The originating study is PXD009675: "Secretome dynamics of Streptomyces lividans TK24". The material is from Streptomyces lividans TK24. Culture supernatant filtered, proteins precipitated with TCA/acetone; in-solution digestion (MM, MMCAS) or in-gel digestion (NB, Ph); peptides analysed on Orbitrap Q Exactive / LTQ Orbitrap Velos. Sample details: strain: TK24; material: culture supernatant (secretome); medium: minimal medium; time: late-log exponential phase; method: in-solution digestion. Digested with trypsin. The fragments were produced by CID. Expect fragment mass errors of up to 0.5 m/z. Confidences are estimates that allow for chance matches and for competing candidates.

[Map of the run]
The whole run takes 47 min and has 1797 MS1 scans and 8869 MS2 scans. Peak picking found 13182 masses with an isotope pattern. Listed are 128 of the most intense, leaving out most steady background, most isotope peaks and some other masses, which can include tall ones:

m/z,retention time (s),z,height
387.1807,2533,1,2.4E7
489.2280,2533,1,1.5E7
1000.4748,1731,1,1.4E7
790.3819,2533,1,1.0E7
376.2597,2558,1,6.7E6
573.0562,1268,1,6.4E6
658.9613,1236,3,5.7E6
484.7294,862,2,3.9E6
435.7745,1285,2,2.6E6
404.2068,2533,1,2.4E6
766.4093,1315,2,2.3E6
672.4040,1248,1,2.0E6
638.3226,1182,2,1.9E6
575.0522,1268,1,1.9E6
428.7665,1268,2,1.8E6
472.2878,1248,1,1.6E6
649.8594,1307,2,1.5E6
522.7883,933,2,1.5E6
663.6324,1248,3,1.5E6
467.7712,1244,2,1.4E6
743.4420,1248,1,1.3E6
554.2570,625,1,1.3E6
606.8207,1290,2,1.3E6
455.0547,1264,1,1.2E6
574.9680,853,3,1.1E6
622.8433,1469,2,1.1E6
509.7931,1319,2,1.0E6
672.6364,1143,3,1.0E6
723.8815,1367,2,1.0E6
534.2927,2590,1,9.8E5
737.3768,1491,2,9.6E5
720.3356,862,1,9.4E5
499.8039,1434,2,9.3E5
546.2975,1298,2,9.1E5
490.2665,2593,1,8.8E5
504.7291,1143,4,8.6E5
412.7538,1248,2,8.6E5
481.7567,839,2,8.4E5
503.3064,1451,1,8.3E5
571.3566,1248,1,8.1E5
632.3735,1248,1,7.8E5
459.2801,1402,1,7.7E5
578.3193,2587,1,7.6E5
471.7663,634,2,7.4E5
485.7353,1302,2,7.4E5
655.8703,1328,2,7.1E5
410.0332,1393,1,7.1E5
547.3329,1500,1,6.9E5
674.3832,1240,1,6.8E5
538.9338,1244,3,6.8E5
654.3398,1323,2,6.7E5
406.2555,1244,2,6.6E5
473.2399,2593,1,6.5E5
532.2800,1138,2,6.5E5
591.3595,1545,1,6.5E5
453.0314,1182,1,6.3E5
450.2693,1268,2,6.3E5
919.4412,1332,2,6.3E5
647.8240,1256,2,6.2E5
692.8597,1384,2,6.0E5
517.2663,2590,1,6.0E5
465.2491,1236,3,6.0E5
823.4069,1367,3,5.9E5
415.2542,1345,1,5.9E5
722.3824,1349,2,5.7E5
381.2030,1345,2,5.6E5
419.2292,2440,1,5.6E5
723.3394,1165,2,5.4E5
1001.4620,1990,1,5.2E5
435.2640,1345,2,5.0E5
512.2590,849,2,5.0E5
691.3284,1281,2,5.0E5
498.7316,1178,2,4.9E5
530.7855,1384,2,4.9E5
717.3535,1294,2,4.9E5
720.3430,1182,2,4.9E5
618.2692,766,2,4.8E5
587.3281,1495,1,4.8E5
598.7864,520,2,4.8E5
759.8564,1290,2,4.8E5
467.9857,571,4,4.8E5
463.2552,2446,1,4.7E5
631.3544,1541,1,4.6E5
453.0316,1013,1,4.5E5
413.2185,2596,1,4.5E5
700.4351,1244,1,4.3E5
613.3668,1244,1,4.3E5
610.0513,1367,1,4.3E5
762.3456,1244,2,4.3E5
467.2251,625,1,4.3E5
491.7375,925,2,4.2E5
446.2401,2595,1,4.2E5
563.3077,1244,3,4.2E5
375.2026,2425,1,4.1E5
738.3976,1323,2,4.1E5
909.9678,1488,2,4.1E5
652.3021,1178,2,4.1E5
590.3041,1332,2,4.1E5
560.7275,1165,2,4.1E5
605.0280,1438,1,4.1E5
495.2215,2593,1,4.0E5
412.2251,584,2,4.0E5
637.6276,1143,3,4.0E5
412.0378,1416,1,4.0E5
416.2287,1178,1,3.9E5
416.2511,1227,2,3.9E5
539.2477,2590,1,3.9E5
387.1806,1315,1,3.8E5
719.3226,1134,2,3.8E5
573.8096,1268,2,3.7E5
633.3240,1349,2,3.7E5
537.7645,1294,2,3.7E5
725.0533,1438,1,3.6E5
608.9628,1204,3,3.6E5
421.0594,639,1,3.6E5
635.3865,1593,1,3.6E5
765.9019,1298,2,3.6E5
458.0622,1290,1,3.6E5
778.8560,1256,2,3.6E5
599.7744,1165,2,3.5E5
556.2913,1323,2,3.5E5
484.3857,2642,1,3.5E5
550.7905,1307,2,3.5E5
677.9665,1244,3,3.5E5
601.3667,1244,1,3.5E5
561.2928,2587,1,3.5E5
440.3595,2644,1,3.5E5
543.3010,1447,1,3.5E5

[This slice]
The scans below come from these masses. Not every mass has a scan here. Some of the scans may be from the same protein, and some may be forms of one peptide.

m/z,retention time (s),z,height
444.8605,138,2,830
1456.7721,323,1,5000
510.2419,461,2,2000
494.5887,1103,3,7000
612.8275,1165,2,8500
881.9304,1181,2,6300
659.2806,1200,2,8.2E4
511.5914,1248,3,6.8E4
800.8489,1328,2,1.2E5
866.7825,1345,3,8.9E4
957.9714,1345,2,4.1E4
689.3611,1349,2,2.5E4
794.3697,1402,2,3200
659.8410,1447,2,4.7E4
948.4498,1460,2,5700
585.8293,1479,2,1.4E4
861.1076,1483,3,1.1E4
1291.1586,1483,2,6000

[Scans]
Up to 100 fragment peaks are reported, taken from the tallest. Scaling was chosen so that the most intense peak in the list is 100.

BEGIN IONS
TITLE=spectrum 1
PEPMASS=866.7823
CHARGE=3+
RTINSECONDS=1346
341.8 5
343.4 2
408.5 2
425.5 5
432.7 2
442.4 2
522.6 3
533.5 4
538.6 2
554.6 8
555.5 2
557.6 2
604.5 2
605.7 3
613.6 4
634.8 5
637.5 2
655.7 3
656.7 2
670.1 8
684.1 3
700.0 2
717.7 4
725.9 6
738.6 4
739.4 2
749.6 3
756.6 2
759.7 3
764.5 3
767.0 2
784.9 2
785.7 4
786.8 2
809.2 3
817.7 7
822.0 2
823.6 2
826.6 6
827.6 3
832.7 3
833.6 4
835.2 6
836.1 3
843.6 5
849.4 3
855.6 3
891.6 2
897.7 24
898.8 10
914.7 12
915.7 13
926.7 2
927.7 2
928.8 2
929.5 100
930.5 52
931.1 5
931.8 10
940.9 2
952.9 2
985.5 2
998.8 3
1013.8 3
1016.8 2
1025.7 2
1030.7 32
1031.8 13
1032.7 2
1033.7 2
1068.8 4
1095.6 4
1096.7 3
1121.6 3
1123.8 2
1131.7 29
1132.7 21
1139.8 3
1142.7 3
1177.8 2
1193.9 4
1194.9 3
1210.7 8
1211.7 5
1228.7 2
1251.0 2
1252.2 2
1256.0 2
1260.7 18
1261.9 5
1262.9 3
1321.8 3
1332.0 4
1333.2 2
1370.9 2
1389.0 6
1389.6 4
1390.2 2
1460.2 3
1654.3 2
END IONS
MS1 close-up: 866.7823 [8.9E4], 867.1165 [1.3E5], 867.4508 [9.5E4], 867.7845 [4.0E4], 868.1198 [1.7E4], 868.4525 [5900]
Assignment: QLVTNKTEPGAAGAETTPDLATDVAK
Confidence: 99%
Next best: -
From: Oligopeptide-binding lipoprotein (SLIV_11120, A0ABN4DRC7)
Peak labels: 929.5 = y9+ | 930.5 = y9+ iso1 | 1030.7 = y10+ | 1131.7 = y11+ | 897.7 = b8-NH3+ | 1132.7 = y11+ iso1 | 1260.7 = y12+ | 1031.8 = y10+ iso1 | 914.7 = b8+ | 898.8 = b8-NH3+ iso1 | 670.1 = b14++ | 1210.7 = b12+ | 1261.9 = y12+ iso1 | 1211.7 = b12+ iso1 | 533.5 = y5+ | 1139.8 = b11+ | 442.4 = b4+ | 604.5 = y6+

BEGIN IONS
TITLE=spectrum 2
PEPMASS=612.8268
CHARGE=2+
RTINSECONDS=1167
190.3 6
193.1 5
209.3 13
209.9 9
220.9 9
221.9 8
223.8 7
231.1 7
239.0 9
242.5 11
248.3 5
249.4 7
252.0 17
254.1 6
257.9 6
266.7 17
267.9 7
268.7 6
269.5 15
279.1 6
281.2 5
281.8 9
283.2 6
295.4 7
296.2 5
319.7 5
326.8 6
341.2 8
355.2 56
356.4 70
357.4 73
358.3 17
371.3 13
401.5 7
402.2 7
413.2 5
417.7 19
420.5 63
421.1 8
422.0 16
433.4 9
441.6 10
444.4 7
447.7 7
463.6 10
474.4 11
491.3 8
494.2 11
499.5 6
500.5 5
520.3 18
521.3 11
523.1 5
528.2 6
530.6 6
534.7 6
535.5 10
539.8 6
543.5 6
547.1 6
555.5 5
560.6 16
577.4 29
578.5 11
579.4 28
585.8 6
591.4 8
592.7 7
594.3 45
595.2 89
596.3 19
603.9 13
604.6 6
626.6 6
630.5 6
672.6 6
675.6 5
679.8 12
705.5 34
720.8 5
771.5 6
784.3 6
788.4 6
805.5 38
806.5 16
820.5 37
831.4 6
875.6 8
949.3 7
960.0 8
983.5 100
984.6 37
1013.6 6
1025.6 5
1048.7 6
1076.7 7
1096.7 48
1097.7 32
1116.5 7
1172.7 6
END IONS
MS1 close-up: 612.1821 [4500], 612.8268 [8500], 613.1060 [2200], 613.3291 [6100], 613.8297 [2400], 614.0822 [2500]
Assignment: KLYDVADTATK
Confidence: 99%
Next best: -
From: Cell envelope-related transcriptional attenuator domain-containing protein (SLIV_11700, A0ABM5QZJ2)
Peak labels: 983.5 = y9+ | 420.5 = y4+ | 1096.7 = y10+ | 805.5 = b7+ | 984.6 = y9+ iso1 | 820.5 = y8+ | 705.5 = y7+ | 1097.7 = y10+ iso1 | 520.3 = b4+ | 806.5 = b7+ iso1 | 603.9 = precursor-H2O++ | 535.5 = y5+ | 591.4 = a5+ | 788.4 = b7-NH3+ | 672.6 = b6-H2O+ | 248.3 = y2+

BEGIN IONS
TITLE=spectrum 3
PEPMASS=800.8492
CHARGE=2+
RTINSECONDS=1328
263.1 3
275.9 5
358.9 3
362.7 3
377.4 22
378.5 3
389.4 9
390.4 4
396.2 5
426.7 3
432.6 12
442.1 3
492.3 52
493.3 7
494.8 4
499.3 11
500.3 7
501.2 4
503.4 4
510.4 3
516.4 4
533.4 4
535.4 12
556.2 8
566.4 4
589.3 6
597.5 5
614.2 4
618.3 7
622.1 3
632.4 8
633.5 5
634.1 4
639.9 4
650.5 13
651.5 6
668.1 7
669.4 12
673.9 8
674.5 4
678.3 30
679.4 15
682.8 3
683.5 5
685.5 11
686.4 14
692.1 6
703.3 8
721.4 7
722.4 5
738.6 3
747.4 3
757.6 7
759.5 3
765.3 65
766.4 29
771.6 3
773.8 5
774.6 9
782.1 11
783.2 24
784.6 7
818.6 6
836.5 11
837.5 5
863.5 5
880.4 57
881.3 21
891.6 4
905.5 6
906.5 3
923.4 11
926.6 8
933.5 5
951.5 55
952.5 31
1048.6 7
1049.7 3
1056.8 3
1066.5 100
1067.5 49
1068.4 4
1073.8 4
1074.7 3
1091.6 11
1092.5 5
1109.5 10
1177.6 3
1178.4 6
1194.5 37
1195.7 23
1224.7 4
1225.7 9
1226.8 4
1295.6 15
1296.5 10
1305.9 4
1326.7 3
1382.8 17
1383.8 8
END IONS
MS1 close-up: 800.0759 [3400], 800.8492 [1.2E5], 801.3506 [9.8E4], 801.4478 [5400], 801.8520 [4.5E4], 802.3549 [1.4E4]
Assignment: FASTQDADSWDTTR
Confidence: 99%
Next best: -
From: Oligopeptide-binding lipoprotein (SLIV_11120, A0ABN4DRC7)
Peak labels: 1066.5 = y9+ | 765.3 = y6+ | 880.4 = y7+ | 951.5 = y8+ | 492.3 = y4+ | 1067.5 = y9+ iso1 | 1194.5 = y10+ | 952.5 = y8+ iso1 | 678.3 = y5+ | 766.4 = y6+ iso1 | 1195.7 = y10+ iso1 | 377.4 = y3+ | 881.3 = y7+ iso1 | 1382.8 = y12+ | 1295.6 = y11+ | 679.4 = y5+ iso1 | 650.5 = b6+ | 535.4 = b5+ | 923.4 = b9+ | 1091.6 = b10-H2O+ | 836.5 = b8+ | 1109.5 = b10+ | 1296.5 = y11+ iso1 | 1383.8 = y12+ iso1 | 632.4 = b6-H2O+ | 703.3 = b7-H2O+ | 721.4 = b7+ | 1048.6 = y9-H2O+ | 493.3 = y4+ iso1 | 651.5 = b6+ iso1 | 905.5 = b9-H2O+ | 933.5 = y8-H2O+ | 837.5 = b8+ iso1 | 863.5 = y7-NH3+ | 1224.7 = b11+ | 378.5 = y3+ iso1 | 1177.6 = y10-NH3+ | 747.4 = y6-H2O+ | 1049.7 = y9-H2O+ iso1

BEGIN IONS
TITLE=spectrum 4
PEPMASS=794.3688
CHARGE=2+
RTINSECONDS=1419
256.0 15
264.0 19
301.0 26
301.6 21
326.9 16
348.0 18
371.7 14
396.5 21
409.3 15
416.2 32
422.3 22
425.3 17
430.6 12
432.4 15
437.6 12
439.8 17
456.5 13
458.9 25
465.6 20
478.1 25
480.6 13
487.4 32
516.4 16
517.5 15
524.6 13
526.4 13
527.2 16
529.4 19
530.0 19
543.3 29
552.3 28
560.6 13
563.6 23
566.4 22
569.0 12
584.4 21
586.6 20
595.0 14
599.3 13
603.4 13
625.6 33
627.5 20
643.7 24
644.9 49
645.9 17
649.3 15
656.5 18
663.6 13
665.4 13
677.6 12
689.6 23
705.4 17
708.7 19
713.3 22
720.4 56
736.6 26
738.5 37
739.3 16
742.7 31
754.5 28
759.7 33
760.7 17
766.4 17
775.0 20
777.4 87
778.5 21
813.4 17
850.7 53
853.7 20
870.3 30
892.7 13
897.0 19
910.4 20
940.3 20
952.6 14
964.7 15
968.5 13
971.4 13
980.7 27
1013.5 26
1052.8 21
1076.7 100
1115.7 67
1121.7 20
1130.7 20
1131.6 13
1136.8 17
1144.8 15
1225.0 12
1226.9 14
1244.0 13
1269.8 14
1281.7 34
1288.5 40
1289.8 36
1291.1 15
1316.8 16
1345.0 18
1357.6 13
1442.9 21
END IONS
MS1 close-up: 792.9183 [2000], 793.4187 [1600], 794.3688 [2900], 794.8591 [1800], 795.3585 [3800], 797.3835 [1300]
Assignment: AGVQTYDDLYADTR
Confidence: 90%
Next best: -
From: UPFUPF0748-like protein (SLIV_29775, A0ABM5R9A4)
Peak labels: 850.7 = b8+ | 738.5 = y6+ | 625.6 = y5+ | 853.7 = y7+ | 739.3 = y6+ iso1 | 968.5 = y8+

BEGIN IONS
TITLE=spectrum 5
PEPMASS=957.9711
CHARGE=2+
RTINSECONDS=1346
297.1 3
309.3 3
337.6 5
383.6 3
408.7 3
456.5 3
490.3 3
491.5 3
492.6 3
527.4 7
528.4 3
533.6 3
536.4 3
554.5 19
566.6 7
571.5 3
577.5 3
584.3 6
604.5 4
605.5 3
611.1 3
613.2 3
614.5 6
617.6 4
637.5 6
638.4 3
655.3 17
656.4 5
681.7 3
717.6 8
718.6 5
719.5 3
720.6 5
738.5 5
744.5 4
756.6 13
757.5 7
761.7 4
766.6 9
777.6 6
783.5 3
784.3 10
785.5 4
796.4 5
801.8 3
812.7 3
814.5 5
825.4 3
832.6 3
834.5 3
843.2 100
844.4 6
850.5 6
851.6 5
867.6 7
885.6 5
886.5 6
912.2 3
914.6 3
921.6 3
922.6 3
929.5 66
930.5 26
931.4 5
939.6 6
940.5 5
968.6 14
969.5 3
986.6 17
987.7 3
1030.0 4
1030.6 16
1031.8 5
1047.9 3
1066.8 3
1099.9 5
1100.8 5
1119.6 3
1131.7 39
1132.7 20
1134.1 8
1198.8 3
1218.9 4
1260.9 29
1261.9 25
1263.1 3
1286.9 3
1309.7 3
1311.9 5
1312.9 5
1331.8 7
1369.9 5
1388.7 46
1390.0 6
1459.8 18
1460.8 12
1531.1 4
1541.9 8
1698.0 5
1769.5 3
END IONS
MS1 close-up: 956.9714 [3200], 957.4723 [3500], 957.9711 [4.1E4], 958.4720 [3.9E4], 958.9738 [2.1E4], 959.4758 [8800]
Compared with scan 1, the neutral mass is about 683.40 Da lighter. Recurring here: scan 1's y5+, y6+, y9+, y10+, y11+ and y12+. Moved by the same mass: scan 1's b12+ to 527.4 (b6+ here).
Assignment: TEPGAAGAETTPDLATDVAK
Confidence: 99%
Next best: -
From: Oligopeptide-binding lipoprotein (SLIV_11120, A0ABN4DRC7)
Peak labels: 843.2 = y18++ | 929.5 = y9+ | 1388.7 = y14+ | 1131.7 = y11+ | 1260.9 = y12+ | 930.5 = y9+ iso1 | 1261.9 = y12+ iso1 | 1132.7 = y11+ iso1 | 1459.8 = y15+ | 986.6 = b11+ | 655.3 = b8+ | 1030.6 = y10+ | 968.6 = b11-H2O+ | 756.6 = a9+ | 1460.8 = y15+ iso1 | 784.3 = b9+ | 717.6 = y7+ | 527.4 = b6+ | 1331.8 = y13+ | 867.6 = b10-H2O+ | 584.3 = b7+ | 814.5 = y8-H2O+ | 656.4 = b8+ iso1 | 885.6 = b10+ | 1698.0 = b18+ | 604.5 = y6+ | 785.5 = b9+ iso1 | 533.6 = y5+ | 969.5 = b11-H2O+ iso1 | 528.4 = b6+ iso1 | 1198.8 = b13+ | 832.6 = y8+ | 987.7 = b11+ iso1

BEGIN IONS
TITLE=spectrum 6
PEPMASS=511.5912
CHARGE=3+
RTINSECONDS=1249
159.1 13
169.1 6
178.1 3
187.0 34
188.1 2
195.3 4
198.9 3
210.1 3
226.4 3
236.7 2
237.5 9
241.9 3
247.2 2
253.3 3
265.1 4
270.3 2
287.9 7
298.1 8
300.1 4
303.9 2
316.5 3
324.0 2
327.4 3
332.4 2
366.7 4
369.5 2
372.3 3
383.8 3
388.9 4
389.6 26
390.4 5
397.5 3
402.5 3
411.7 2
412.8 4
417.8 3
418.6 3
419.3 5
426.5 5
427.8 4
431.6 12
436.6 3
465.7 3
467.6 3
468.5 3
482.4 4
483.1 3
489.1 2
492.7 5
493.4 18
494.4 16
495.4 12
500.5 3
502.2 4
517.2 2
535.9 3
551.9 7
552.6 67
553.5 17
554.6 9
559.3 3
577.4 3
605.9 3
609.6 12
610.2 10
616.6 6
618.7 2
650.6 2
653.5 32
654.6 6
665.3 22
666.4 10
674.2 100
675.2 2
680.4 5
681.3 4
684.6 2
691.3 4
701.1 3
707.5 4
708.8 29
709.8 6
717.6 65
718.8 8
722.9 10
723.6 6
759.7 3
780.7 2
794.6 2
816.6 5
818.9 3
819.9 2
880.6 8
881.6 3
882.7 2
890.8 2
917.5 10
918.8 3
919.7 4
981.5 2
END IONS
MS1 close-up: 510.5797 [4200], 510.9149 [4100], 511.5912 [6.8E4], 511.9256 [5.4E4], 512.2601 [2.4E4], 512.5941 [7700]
Assignment: VSEDGKTYTYTLR
Confidence: 99%
Next best: -
From: Oligopeptide-binding lipoprotein (SLIV_11120, A0ABN4DRC7)
Peak labels: 674.2 = y11++ | 717.6 = y12++ or b7+ | 187.0 = b2+ | 653.5 = y5+ | 708.8 = y12-H2O++ or y12-NH3++ | 389.6 = y3+ | 159.1 = a2+ or b3++ | 609.6 = y10++ | 917.5 = y7+ | 880.6 = b8+ | 654.6 = y5+ iso1 | 816.6 = y6+ | 390.4 = y3+ iso1 | 881.6 = b8+ iso1 | 981.5 = b9+

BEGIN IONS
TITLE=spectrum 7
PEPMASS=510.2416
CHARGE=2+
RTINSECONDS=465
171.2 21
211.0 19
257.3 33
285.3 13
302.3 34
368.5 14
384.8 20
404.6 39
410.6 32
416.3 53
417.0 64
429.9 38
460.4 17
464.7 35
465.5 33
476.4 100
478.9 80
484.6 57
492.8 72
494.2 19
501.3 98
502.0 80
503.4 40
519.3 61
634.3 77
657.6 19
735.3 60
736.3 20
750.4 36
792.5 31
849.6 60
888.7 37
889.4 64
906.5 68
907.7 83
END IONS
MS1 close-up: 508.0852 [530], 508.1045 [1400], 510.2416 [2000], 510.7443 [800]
Assignment: LGGGTDDGTAR
Confidence: 99%
Next best: -
From: Cell envelope-related transcriptional attenuator domain-containing protein (SLIV_11700, A0ABM5QZJ2)
Peak labels: 634.3 = y6+ | 906.5 = y10+ | 519.3 = y5+ | 849.6 = y9+ | 735.3 = y7+ | 792.5 = y8+ | 171.2 = b2+ | 736.3 = y7+ iso1 | 368.5 = y7++ | 285.3 = b4+

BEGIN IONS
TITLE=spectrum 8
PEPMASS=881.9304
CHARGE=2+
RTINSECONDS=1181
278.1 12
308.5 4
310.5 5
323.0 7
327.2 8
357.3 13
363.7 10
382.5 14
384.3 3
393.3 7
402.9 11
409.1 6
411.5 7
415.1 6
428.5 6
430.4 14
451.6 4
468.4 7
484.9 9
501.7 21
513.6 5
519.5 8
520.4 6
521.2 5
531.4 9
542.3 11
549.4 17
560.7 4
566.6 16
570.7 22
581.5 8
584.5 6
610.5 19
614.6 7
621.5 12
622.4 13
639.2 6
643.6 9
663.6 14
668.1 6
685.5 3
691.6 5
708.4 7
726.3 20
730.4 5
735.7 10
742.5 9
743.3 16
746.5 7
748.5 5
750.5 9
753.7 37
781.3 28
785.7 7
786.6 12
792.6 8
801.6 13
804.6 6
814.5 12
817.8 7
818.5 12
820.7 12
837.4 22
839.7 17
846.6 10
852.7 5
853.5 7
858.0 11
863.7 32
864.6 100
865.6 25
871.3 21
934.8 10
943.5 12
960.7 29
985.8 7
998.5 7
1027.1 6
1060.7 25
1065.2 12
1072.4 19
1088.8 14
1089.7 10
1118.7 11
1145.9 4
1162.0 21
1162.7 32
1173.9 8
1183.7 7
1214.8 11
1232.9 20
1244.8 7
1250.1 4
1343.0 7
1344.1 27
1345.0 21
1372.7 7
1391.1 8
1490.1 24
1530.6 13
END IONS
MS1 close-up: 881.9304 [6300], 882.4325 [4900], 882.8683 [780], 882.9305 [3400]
Assignment: AATEGTATGEAKGVVNTGE
Confidence: 99%
Next best: -
From: Cell envelope-related transcriptional attenuator domain-containing protein (SLIV_11700, A0ABM5QZJ2)
Peak labels: 960.7 = b11+ | 1344.1 = b15+ | 1060.7 = y11+ | 1345.0 = b15+ iso1 | 1162.0 = y12+ | 1232.9 = y13+ | 1088.8 = b12+ | 430.4 = b5+ | 786.6 = y8-NH3+ | 1214.8 = y13-H2O+ | 1089.7 = b12+ iso1 | 846.6 = y18++ | 531.4 = b6+ | 742.5 = b9-H2O+ | 1391.1 = y15+ | 581.5 = y12++ | 519.5 = y5+ | 985.8 = y10-H2O+ | 785.7 = y8-H2O+ | 1244.8 = b14+ | 584.5 = b7-H2O+ | 513.6 = b6-H2O+ | 1145.9 = b13+ | 685.5 = b8-H2O+

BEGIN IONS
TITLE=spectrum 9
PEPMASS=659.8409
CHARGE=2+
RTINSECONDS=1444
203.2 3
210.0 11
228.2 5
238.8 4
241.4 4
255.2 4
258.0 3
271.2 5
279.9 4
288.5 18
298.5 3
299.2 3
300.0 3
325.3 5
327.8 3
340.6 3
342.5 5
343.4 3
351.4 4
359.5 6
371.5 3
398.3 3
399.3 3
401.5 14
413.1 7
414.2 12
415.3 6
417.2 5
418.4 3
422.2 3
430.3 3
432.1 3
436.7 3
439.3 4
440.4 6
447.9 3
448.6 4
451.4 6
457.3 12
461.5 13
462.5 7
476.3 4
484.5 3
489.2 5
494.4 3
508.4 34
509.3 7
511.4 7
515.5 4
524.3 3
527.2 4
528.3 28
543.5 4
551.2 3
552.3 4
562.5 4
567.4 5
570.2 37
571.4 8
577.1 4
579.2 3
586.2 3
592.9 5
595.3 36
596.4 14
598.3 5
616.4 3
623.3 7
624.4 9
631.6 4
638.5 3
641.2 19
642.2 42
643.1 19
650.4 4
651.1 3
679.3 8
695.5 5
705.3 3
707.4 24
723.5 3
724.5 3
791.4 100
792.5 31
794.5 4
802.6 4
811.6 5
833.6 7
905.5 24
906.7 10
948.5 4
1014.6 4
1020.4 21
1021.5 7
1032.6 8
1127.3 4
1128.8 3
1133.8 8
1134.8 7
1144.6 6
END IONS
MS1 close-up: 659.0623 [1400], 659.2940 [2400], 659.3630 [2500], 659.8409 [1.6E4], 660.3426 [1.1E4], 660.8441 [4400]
Assignment: ANLDNPVSGYIR
Confidence: 99%
Next best: -
From: Oligopeptide-binding lipoprotein (SLIV_11120, A0ABN4DRC7)
Peak labels: 791.4 = y7+ | 595.3 = y5+ | 508.4 = y4+ | 792.5 = y7+ iso1 | 528.3 = b5+ | 707.4 = b7-NH3+ | 905.5 = y8+ | 1020.4 = y9+ | 288.5 = y2+ | 596.4 = y5+ iso1 | 414.2 = b4+ | 906.7 = y8+ iso1 | 624.4 = y11++ | 1021.5 = y9+ iso1 | 509.3 = y4+ iso1 | 1144.6 = b11+ | 451.4 = y3+ | 794.5 = b8-NH3+ | 1014.6 = b10-NH3+ | 724.5 = b7+ | 299.2 = b3+

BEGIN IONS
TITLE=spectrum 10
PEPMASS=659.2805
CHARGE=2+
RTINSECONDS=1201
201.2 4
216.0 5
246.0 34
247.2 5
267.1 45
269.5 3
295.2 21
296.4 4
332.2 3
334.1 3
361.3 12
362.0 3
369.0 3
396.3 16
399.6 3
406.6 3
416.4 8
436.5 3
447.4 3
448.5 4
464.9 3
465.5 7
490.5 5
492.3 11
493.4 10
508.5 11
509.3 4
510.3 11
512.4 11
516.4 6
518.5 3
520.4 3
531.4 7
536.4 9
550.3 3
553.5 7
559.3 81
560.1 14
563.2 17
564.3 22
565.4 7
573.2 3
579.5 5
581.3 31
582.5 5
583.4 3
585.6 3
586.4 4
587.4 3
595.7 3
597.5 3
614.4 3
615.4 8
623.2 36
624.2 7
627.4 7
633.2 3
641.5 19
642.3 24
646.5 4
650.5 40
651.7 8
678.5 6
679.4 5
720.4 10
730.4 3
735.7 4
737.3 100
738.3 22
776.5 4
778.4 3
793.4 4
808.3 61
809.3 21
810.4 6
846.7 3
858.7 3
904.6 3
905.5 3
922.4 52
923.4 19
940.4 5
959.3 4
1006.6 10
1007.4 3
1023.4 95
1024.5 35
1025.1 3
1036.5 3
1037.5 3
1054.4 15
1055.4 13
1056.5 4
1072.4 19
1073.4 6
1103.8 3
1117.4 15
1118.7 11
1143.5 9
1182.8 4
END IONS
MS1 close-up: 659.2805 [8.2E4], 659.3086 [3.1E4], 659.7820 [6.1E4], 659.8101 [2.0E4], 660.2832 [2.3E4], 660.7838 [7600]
Assignment: FFTNANDM(ox)DAR
Confidence: 99%
Next best: -
From: Oligopeptide-binding lipoprotein (SLIV_11120, A0ABN4DRC7)
Peak labels: 737.3 = y6+ | 1023.4 = y9+ | 808.3 = y7+ | 922.4 = y8+ | 267.1 = a2+ | 650.5 = precursor-H2O++ | 623.2 = y5+ | 1024.5 = y9+ iso1 | 246.0 = y2+ | 581.3 = b5+ | 564.3 = b5-NH3+ | 738.3 = y6+ iso1 | 295.2 = b2+ | 809.3 = y7+ iso1 | 923.4 = y8+ iso1 | 1072.4 = b9+ | 563.2 = b5-H2O+ | 396.3 = b3+ | 1054.4 = b9-H2O+ | 361.3 = y3+ | 492.3 = b4-H2O+ | 512.4 = y9++ | 510.3 = b4+ | 1143.5 = b10+ | 624.2 = y5+ iso1 | 565.4 = b5-NH3+ iso1 | 1073.4 = b9+ iso1 | 940.4 = b8-NH3+ | 582.5 = b5+ iso1

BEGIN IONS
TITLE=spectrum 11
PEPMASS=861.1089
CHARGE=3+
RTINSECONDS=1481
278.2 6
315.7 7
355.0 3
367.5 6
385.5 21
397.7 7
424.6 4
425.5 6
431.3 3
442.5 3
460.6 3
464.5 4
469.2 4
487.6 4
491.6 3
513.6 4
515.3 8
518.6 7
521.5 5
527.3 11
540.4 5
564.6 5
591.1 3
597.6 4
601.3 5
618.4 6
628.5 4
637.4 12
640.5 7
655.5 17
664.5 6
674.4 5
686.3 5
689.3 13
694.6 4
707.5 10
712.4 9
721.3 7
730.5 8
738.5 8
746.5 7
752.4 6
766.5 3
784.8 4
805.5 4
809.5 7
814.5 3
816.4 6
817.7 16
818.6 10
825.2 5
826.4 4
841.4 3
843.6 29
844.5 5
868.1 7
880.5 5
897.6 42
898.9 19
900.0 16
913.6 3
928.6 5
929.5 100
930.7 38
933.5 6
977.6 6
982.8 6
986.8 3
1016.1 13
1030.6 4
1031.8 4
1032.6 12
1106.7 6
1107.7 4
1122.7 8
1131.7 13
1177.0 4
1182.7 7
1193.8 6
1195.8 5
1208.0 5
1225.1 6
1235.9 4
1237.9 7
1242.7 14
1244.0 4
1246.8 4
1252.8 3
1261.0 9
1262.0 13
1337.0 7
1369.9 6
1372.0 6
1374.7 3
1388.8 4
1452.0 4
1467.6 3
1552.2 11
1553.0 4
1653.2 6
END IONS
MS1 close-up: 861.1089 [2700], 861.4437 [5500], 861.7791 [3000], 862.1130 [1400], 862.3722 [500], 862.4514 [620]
Relative to scan 1, this peptide measures about 17.02 Da lighter. Recurring here: that scan's y9+, y10+, y11+ and y12+. Shifted by that mass: scan 1's b4+ to 425.5, b8+ to 897.6, b11+ to 1122.7, b12+ to 1193.8.
Assignment: (pyro)-QLVTNKTEPGAAGAETTPDLATDVAK
Confidence: 90%
Next best: -
From: Oligopeptide-binding lipoprotein (SLIV_11120, A0ABN4DRC7)
Peak labels: 929.5 = y9+ | 897.6 = b8+ | 1242.7 = y12-H2O+ | 1016.1 = b21-H2O++ | 1131.7 = y11+ | 1261.0 = y12+ | 1122.7 = b11+ | 730.5 = y15++ | 1182.7 = b24++ | 1193.8 = b12+ | 425.5 = b4+ | 977.6 = b9-NH3+ | 521.5 = b5-H2O+ | 1388.8 = y14+ | 1235.9 = y25++ | 1030.6 = y10+

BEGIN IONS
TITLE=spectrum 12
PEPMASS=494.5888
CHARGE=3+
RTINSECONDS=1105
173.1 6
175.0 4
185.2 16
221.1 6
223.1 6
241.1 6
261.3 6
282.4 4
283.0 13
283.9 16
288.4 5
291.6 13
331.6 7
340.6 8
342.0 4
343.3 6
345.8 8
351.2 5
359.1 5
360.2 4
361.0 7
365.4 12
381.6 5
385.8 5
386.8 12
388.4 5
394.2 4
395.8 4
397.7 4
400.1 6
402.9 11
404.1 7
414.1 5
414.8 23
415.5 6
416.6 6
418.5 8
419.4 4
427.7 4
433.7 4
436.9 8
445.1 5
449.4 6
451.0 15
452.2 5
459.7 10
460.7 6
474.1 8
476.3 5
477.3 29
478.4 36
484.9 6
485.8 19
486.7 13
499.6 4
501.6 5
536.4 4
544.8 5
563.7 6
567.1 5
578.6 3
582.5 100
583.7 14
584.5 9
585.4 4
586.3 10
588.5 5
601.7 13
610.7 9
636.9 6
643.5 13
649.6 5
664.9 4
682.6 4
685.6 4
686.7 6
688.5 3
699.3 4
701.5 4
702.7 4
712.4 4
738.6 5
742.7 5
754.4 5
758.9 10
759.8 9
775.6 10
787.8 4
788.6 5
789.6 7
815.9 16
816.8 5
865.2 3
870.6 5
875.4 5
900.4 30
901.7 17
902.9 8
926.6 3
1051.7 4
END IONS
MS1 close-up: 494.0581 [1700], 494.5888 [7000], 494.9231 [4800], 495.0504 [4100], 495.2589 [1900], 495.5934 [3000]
Assignment: LAADHYTQPAAAPR
Confidence: 50%
Next best: something else, 50%
From: UPFUPF0748-like protein (SLIV_29775, A0ABM5R9A4), if the peptide is right
Peak labels: 582.5 = y6+ | 900.4 = b8+ | 185.2 = b2+ | 451.0 = b8++ | 583.7 = y6+ iso1 | 386.8 = b7++

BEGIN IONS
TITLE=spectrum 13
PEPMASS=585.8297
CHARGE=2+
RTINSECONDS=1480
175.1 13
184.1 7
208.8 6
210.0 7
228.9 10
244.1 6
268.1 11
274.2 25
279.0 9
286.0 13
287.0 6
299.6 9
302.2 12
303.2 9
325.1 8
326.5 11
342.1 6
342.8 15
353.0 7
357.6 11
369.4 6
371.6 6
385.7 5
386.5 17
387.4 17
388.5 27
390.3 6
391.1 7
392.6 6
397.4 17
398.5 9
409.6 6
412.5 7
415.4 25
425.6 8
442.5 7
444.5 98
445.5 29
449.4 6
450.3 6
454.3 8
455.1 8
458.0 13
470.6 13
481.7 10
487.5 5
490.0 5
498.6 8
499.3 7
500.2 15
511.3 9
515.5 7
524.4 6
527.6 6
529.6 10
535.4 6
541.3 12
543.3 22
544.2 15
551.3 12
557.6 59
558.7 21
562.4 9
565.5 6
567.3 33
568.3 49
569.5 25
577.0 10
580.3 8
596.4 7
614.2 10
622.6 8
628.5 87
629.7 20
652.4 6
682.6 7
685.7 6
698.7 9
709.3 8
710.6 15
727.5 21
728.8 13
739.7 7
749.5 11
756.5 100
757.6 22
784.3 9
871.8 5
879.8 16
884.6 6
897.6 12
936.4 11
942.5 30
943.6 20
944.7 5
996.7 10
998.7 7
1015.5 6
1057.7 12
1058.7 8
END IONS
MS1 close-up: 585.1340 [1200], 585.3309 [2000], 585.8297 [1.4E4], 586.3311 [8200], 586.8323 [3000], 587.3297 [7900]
Assignment: LDGEQALGLVR
Confidence: 99%
Next best: -
From: Cell envelope-related transcriptional attenuator domain-containing protein (SLIV_11700, A0ABM5QZJ2)
Peak labels: 756.5 = y7+ | 444.5 = y4+ | 628.5 = y6+ | 557.6 = y5+ | 942.5 = y9+ | 445.5 = y4+ iso1 | 415.4 = b4+ | 274.2 = y2+ | 757.6 = y7+ iso1 | 543.3 = b5+ | 727.5 = b7+ | 558.7 = y5+ iso1 | 629.7 = y6+ iso1 | 943.6 = y9+ iso1 | 387.4 = y3+ | 397.4 = b4-H2O+ | 175.1 = y1+ | 897.6 = b9+ | 1057.7 = y10+ | 268.1 = b3-H2O+ | 529.6 = y10++ | 577.0 = precursor-H2O++ | 996.7 = b10+ | 1058.7 = y10+ iso1 | 596.4 = b6-H2O+ | 369.4 = y3-H2O+

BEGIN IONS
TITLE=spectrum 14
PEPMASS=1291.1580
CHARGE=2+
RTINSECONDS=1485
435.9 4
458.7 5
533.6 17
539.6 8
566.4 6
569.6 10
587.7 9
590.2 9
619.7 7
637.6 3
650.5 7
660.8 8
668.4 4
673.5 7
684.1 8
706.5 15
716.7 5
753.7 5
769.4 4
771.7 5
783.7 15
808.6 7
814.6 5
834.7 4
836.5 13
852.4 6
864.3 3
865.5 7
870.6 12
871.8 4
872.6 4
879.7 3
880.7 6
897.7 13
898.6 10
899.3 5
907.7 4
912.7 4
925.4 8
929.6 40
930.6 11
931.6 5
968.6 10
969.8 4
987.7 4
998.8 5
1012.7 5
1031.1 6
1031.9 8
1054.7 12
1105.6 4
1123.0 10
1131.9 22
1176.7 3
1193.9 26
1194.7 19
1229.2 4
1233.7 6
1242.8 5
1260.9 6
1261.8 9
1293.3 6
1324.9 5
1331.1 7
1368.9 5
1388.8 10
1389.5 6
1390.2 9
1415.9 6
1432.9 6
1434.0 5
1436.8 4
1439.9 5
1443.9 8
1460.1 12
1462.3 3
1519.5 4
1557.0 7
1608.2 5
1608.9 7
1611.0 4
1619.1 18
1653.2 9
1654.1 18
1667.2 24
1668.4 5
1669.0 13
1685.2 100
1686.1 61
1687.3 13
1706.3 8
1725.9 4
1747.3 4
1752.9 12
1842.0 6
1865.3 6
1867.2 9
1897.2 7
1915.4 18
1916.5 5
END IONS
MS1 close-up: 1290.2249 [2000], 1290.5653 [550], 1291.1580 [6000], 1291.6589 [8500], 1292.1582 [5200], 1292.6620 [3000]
The same neutral mass as scan 11, in a different charge state and at about the same time. The peaks in common include scan 11's b8+, b11+, b12+, y9+, y11+, y12+ and y14+.
Assignment: (pyro)-QLVTNKTEPGAAGAETTPDLATDVAK
Confidence: 90%
Next best: -
From: Oligopeptide-binding lipoprotein (SLIV_11120, A0ABN4DRC7)
Peak labels: 1685.2 = y18+ | 1686.1 = y18+ iso1 | 929.6 = y9+ | 1193.9 = b12+ | 1667.2 = y18-H2O+ | 1131.9 = y11+ | 1194.7 = b12+ iso1 | 1915.4 = y20+ | 533.6 = y5+ | 897.7 = b8+ | 1460.1 = y15+ | 930.6 = y9+ iso1 | 1388.8 = y14+ | 1123.0 = b11+ | 898.6 = b8+ iso1 | 587.7 = y6-NH3+ | 1653.2 = b17+ | 539.6 = b5+ | 1897.2 = y20-H2O+ | 650.5 = b6-NH3+ | 1432.9 = b15-H2O+ | 880.7 = b8-NH3+ | 1865.3 = b19+ | 1260.9 = y12+ | 1916.5 = y20+ iso1 | 1012.7 = y10-H2O+ | 1668.4 = y18-H2O+ iso1 | 912.7 = y9-NH3+ | 907.7 = y19++ | 879.7 = b8-H2O+

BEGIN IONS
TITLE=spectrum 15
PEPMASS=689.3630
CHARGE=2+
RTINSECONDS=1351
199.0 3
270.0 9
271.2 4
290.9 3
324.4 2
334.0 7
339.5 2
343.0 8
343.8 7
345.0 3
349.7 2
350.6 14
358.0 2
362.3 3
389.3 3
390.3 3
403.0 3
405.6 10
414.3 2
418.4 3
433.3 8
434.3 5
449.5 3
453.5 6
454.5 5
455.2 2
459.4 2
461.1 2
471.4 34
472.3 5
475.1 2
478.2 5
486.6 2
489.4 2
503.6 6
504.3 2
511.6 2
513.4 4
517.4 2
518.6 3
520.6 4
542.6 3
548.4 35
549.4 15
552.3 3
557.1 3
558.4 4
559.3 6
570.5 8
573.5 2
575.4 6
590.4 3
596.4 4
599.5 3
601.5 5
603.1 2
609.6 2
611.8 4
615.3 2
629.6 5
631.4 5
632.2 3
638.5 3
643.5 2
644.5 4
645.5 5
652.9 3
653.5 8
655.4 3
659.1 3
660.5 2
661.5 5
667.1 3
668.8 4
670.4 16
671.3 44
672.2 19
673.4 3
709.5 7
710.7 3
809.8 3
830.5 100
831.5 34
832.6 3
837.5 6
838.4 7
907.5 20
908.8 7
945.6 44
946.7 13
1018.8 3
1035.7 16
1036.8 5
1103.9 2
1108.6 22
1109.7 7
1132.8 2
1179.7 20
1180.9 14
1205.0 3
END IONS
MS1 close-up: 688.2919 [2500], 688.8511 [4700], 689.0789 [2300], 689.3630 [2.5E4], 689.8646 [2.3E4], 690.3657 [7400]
Assignment: VVAYDPYVQPAR
Confidence: 99%
Next best: -
From: D-3-phosphoglycerate dehydrogenase (serA, A0ABM5QZF8)
Peak labels: 830.5 = y7+ | 945.6 = y8+ | 548.4 = b5+ | 471.4 = y4+ | 831.5 = y7+ iso1 | 1108.6 = y9+ | 1179.7 = y10+ | 907.5 = b8+ | 1035.7 = b9+ | 549.4 = b5+ iso1 | 946.7 = y8+ iso1 | 570.5 = y5+ | 433.3 = b4+ | 1109.7 = y9+ iso1 | 1036.8 = b9+ iso1 | 472.3 = y4+ iso1 | 645.5 = b6+ | 1132.8 = b10+

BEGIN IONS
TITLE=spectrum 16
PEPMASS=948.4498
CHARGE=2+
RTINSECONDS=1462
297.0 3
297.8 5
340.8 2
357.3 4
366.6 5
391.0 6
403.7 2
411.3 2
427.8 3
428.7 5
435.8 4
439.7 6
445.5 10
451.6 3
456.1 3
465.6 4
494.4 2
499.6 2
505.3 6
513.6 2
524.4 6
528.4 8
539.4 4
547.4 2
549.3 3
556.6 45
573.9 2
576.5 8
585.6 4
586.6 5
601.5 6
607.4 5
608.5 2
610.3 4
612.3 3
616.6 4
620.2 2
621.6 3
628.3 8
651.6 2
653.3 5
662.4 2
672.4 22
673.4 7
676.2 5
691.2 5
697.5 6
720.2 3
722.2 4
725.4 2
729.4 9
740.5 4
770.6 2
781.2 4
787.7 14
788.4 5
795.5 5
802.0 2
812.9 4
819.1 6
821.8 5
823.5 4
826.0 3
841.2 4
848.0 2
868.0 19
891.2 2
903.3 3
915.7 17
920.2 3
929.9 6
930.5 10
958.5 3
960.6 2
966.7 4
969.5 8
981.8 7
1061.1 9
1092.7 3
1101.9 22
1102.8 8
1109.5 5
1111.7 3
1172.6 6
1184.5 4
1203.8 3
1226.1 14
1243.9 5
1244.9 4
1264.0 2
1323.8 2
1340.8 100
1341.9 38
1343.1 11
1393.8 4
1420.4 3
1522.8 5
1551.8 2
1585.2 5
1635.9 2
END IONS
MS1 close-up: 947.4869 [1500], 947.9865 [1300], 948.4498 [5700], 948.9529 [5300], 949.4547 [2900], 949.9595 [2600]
Assignment: SGDPAQPAAWQDPAELSR
Confidence: 99%
Next best: -
From: UPFUPF0748-like protein (SLIV_29775, A0ABM5R9A4)
Peak labels: 1340.8 = y12+ | 556.6 = b6+ | 1341.9 = y12+ iso1 | 1101.9 = y9+ | 672.4 = y6+ | 915.7 = y8+ | 787.7 = y7+ | 528.4 = a6+ | 1102.8 = y9+ iso1 | 673.4 = y6+ iso1 | 981.8 = b10+ | 1243.9 = y11+ | 795.5 = b9+ | 539.4 = b6-NH3+ | 357.3 = b4+ | 1244.9 = y11+ iso1 | 1092.7 = b11-NH3+

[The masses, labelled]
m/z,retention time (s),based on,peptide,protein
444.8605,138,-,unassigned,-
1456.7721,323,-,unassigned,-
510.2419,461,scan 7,LGGGTDDGTAR,Cell envelope-related transcriptional attenuator domain-containing protein (A0ABM5QZJ2)
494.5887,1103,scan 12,LAADHYTQPAAAPR (only a guess),"UPFUPF0748-like protein (A0ABM5R9A4), if the peptide is right"
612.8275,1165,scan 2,KLYDVADTATK,Cell envelope-related transcriptional attenuator domain-containing protein (A0ABM5QZJ2)
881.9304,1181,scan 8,AATEGTATGEAKGVVNTGE,Cell envelope-related transcriptional attenuator domain-containing protein (A0ABM5QZJ2)
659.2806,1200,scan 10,FFTNANDM(ox)DAR,Oligopeptide-binding lipoprotein (A0ABN4DRC7)
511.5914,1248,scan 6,VSEDGKTYTYTLR,Oligopeptide-binding lipoprotein (A0ABN4DRC7)
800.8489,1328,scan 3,FASTQDADSWDTTR,Oligopeptide-binding lipoprotein (A0ABN4DRC7)
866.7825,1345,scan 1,QLVTNKTEPGAAGAETTPDLATDVAK,Oligopeptide-binding lipoprotein (A0ABN4DRC7)
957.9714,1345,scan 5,TEPGAAGAETTPDLATDVAK,Oligopeptide-binding lipoprotein (A0ABN4DRC7)
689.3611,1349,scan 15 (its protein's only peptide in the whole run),VVAYDPYVQPAR,serA (rests on one peptide)
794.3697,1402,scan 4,AGVQTYDDLYADTR,UPFUPF0748-like protein (A0ABM5R9A4)
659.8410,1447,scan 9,ANLDNPVSGYIR,Oligopeptide-binding lipoprotein (A0ABN4DRC7)
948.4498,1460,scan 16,SGDPAQPAAWQDPAELSR,UPFUPF0748-like protein (A0ABM5R9A4)
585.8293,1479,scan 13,LDGEQALGLVR,Cell envelope-related transcriptional attenuator domain-containing protein (A0ABM5QZJ2)
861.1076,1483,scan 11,(pyro)-QLVTNKTEPGAAGAETTPDLATDVAK,Oligopeptide-binding lipoprotein (A0ABN4DRC7)
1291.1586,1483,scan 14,(pyro)-QLVTNKTEPGAAGAETTPDLATDVAK,Oligopeptide-binding lipoprotein (A0ABN4DRC7)

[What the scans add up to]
- Scans 1, 3, 5, 6, 9, 10, 11 and 14: 6 peptides of Oligopeptide-binding lipoprotein (SLIV_11120, A0ABN4DRC7). These scans cover residues 69-82, 98-136, 288-298 and 327-338 of its 600 residues.
- Scans 2, 7, 8 and 13: 4 peptides of Cell envelope-related transcriptional attenuator domain-containing protein (SLIV_11700, A0ABM5QZJ2). These scans cover residues 109-119, 236-246, 285-295 and 364-382 of its 382 residues.
- Scans 4 and 16: 2 peptides of UPFUPF0748-like protein (SLIV_29775, A0ABM5R9A4). These scans cover residues 285-298 and 351-368 of its 414 residues. Scan 12 may belong here too.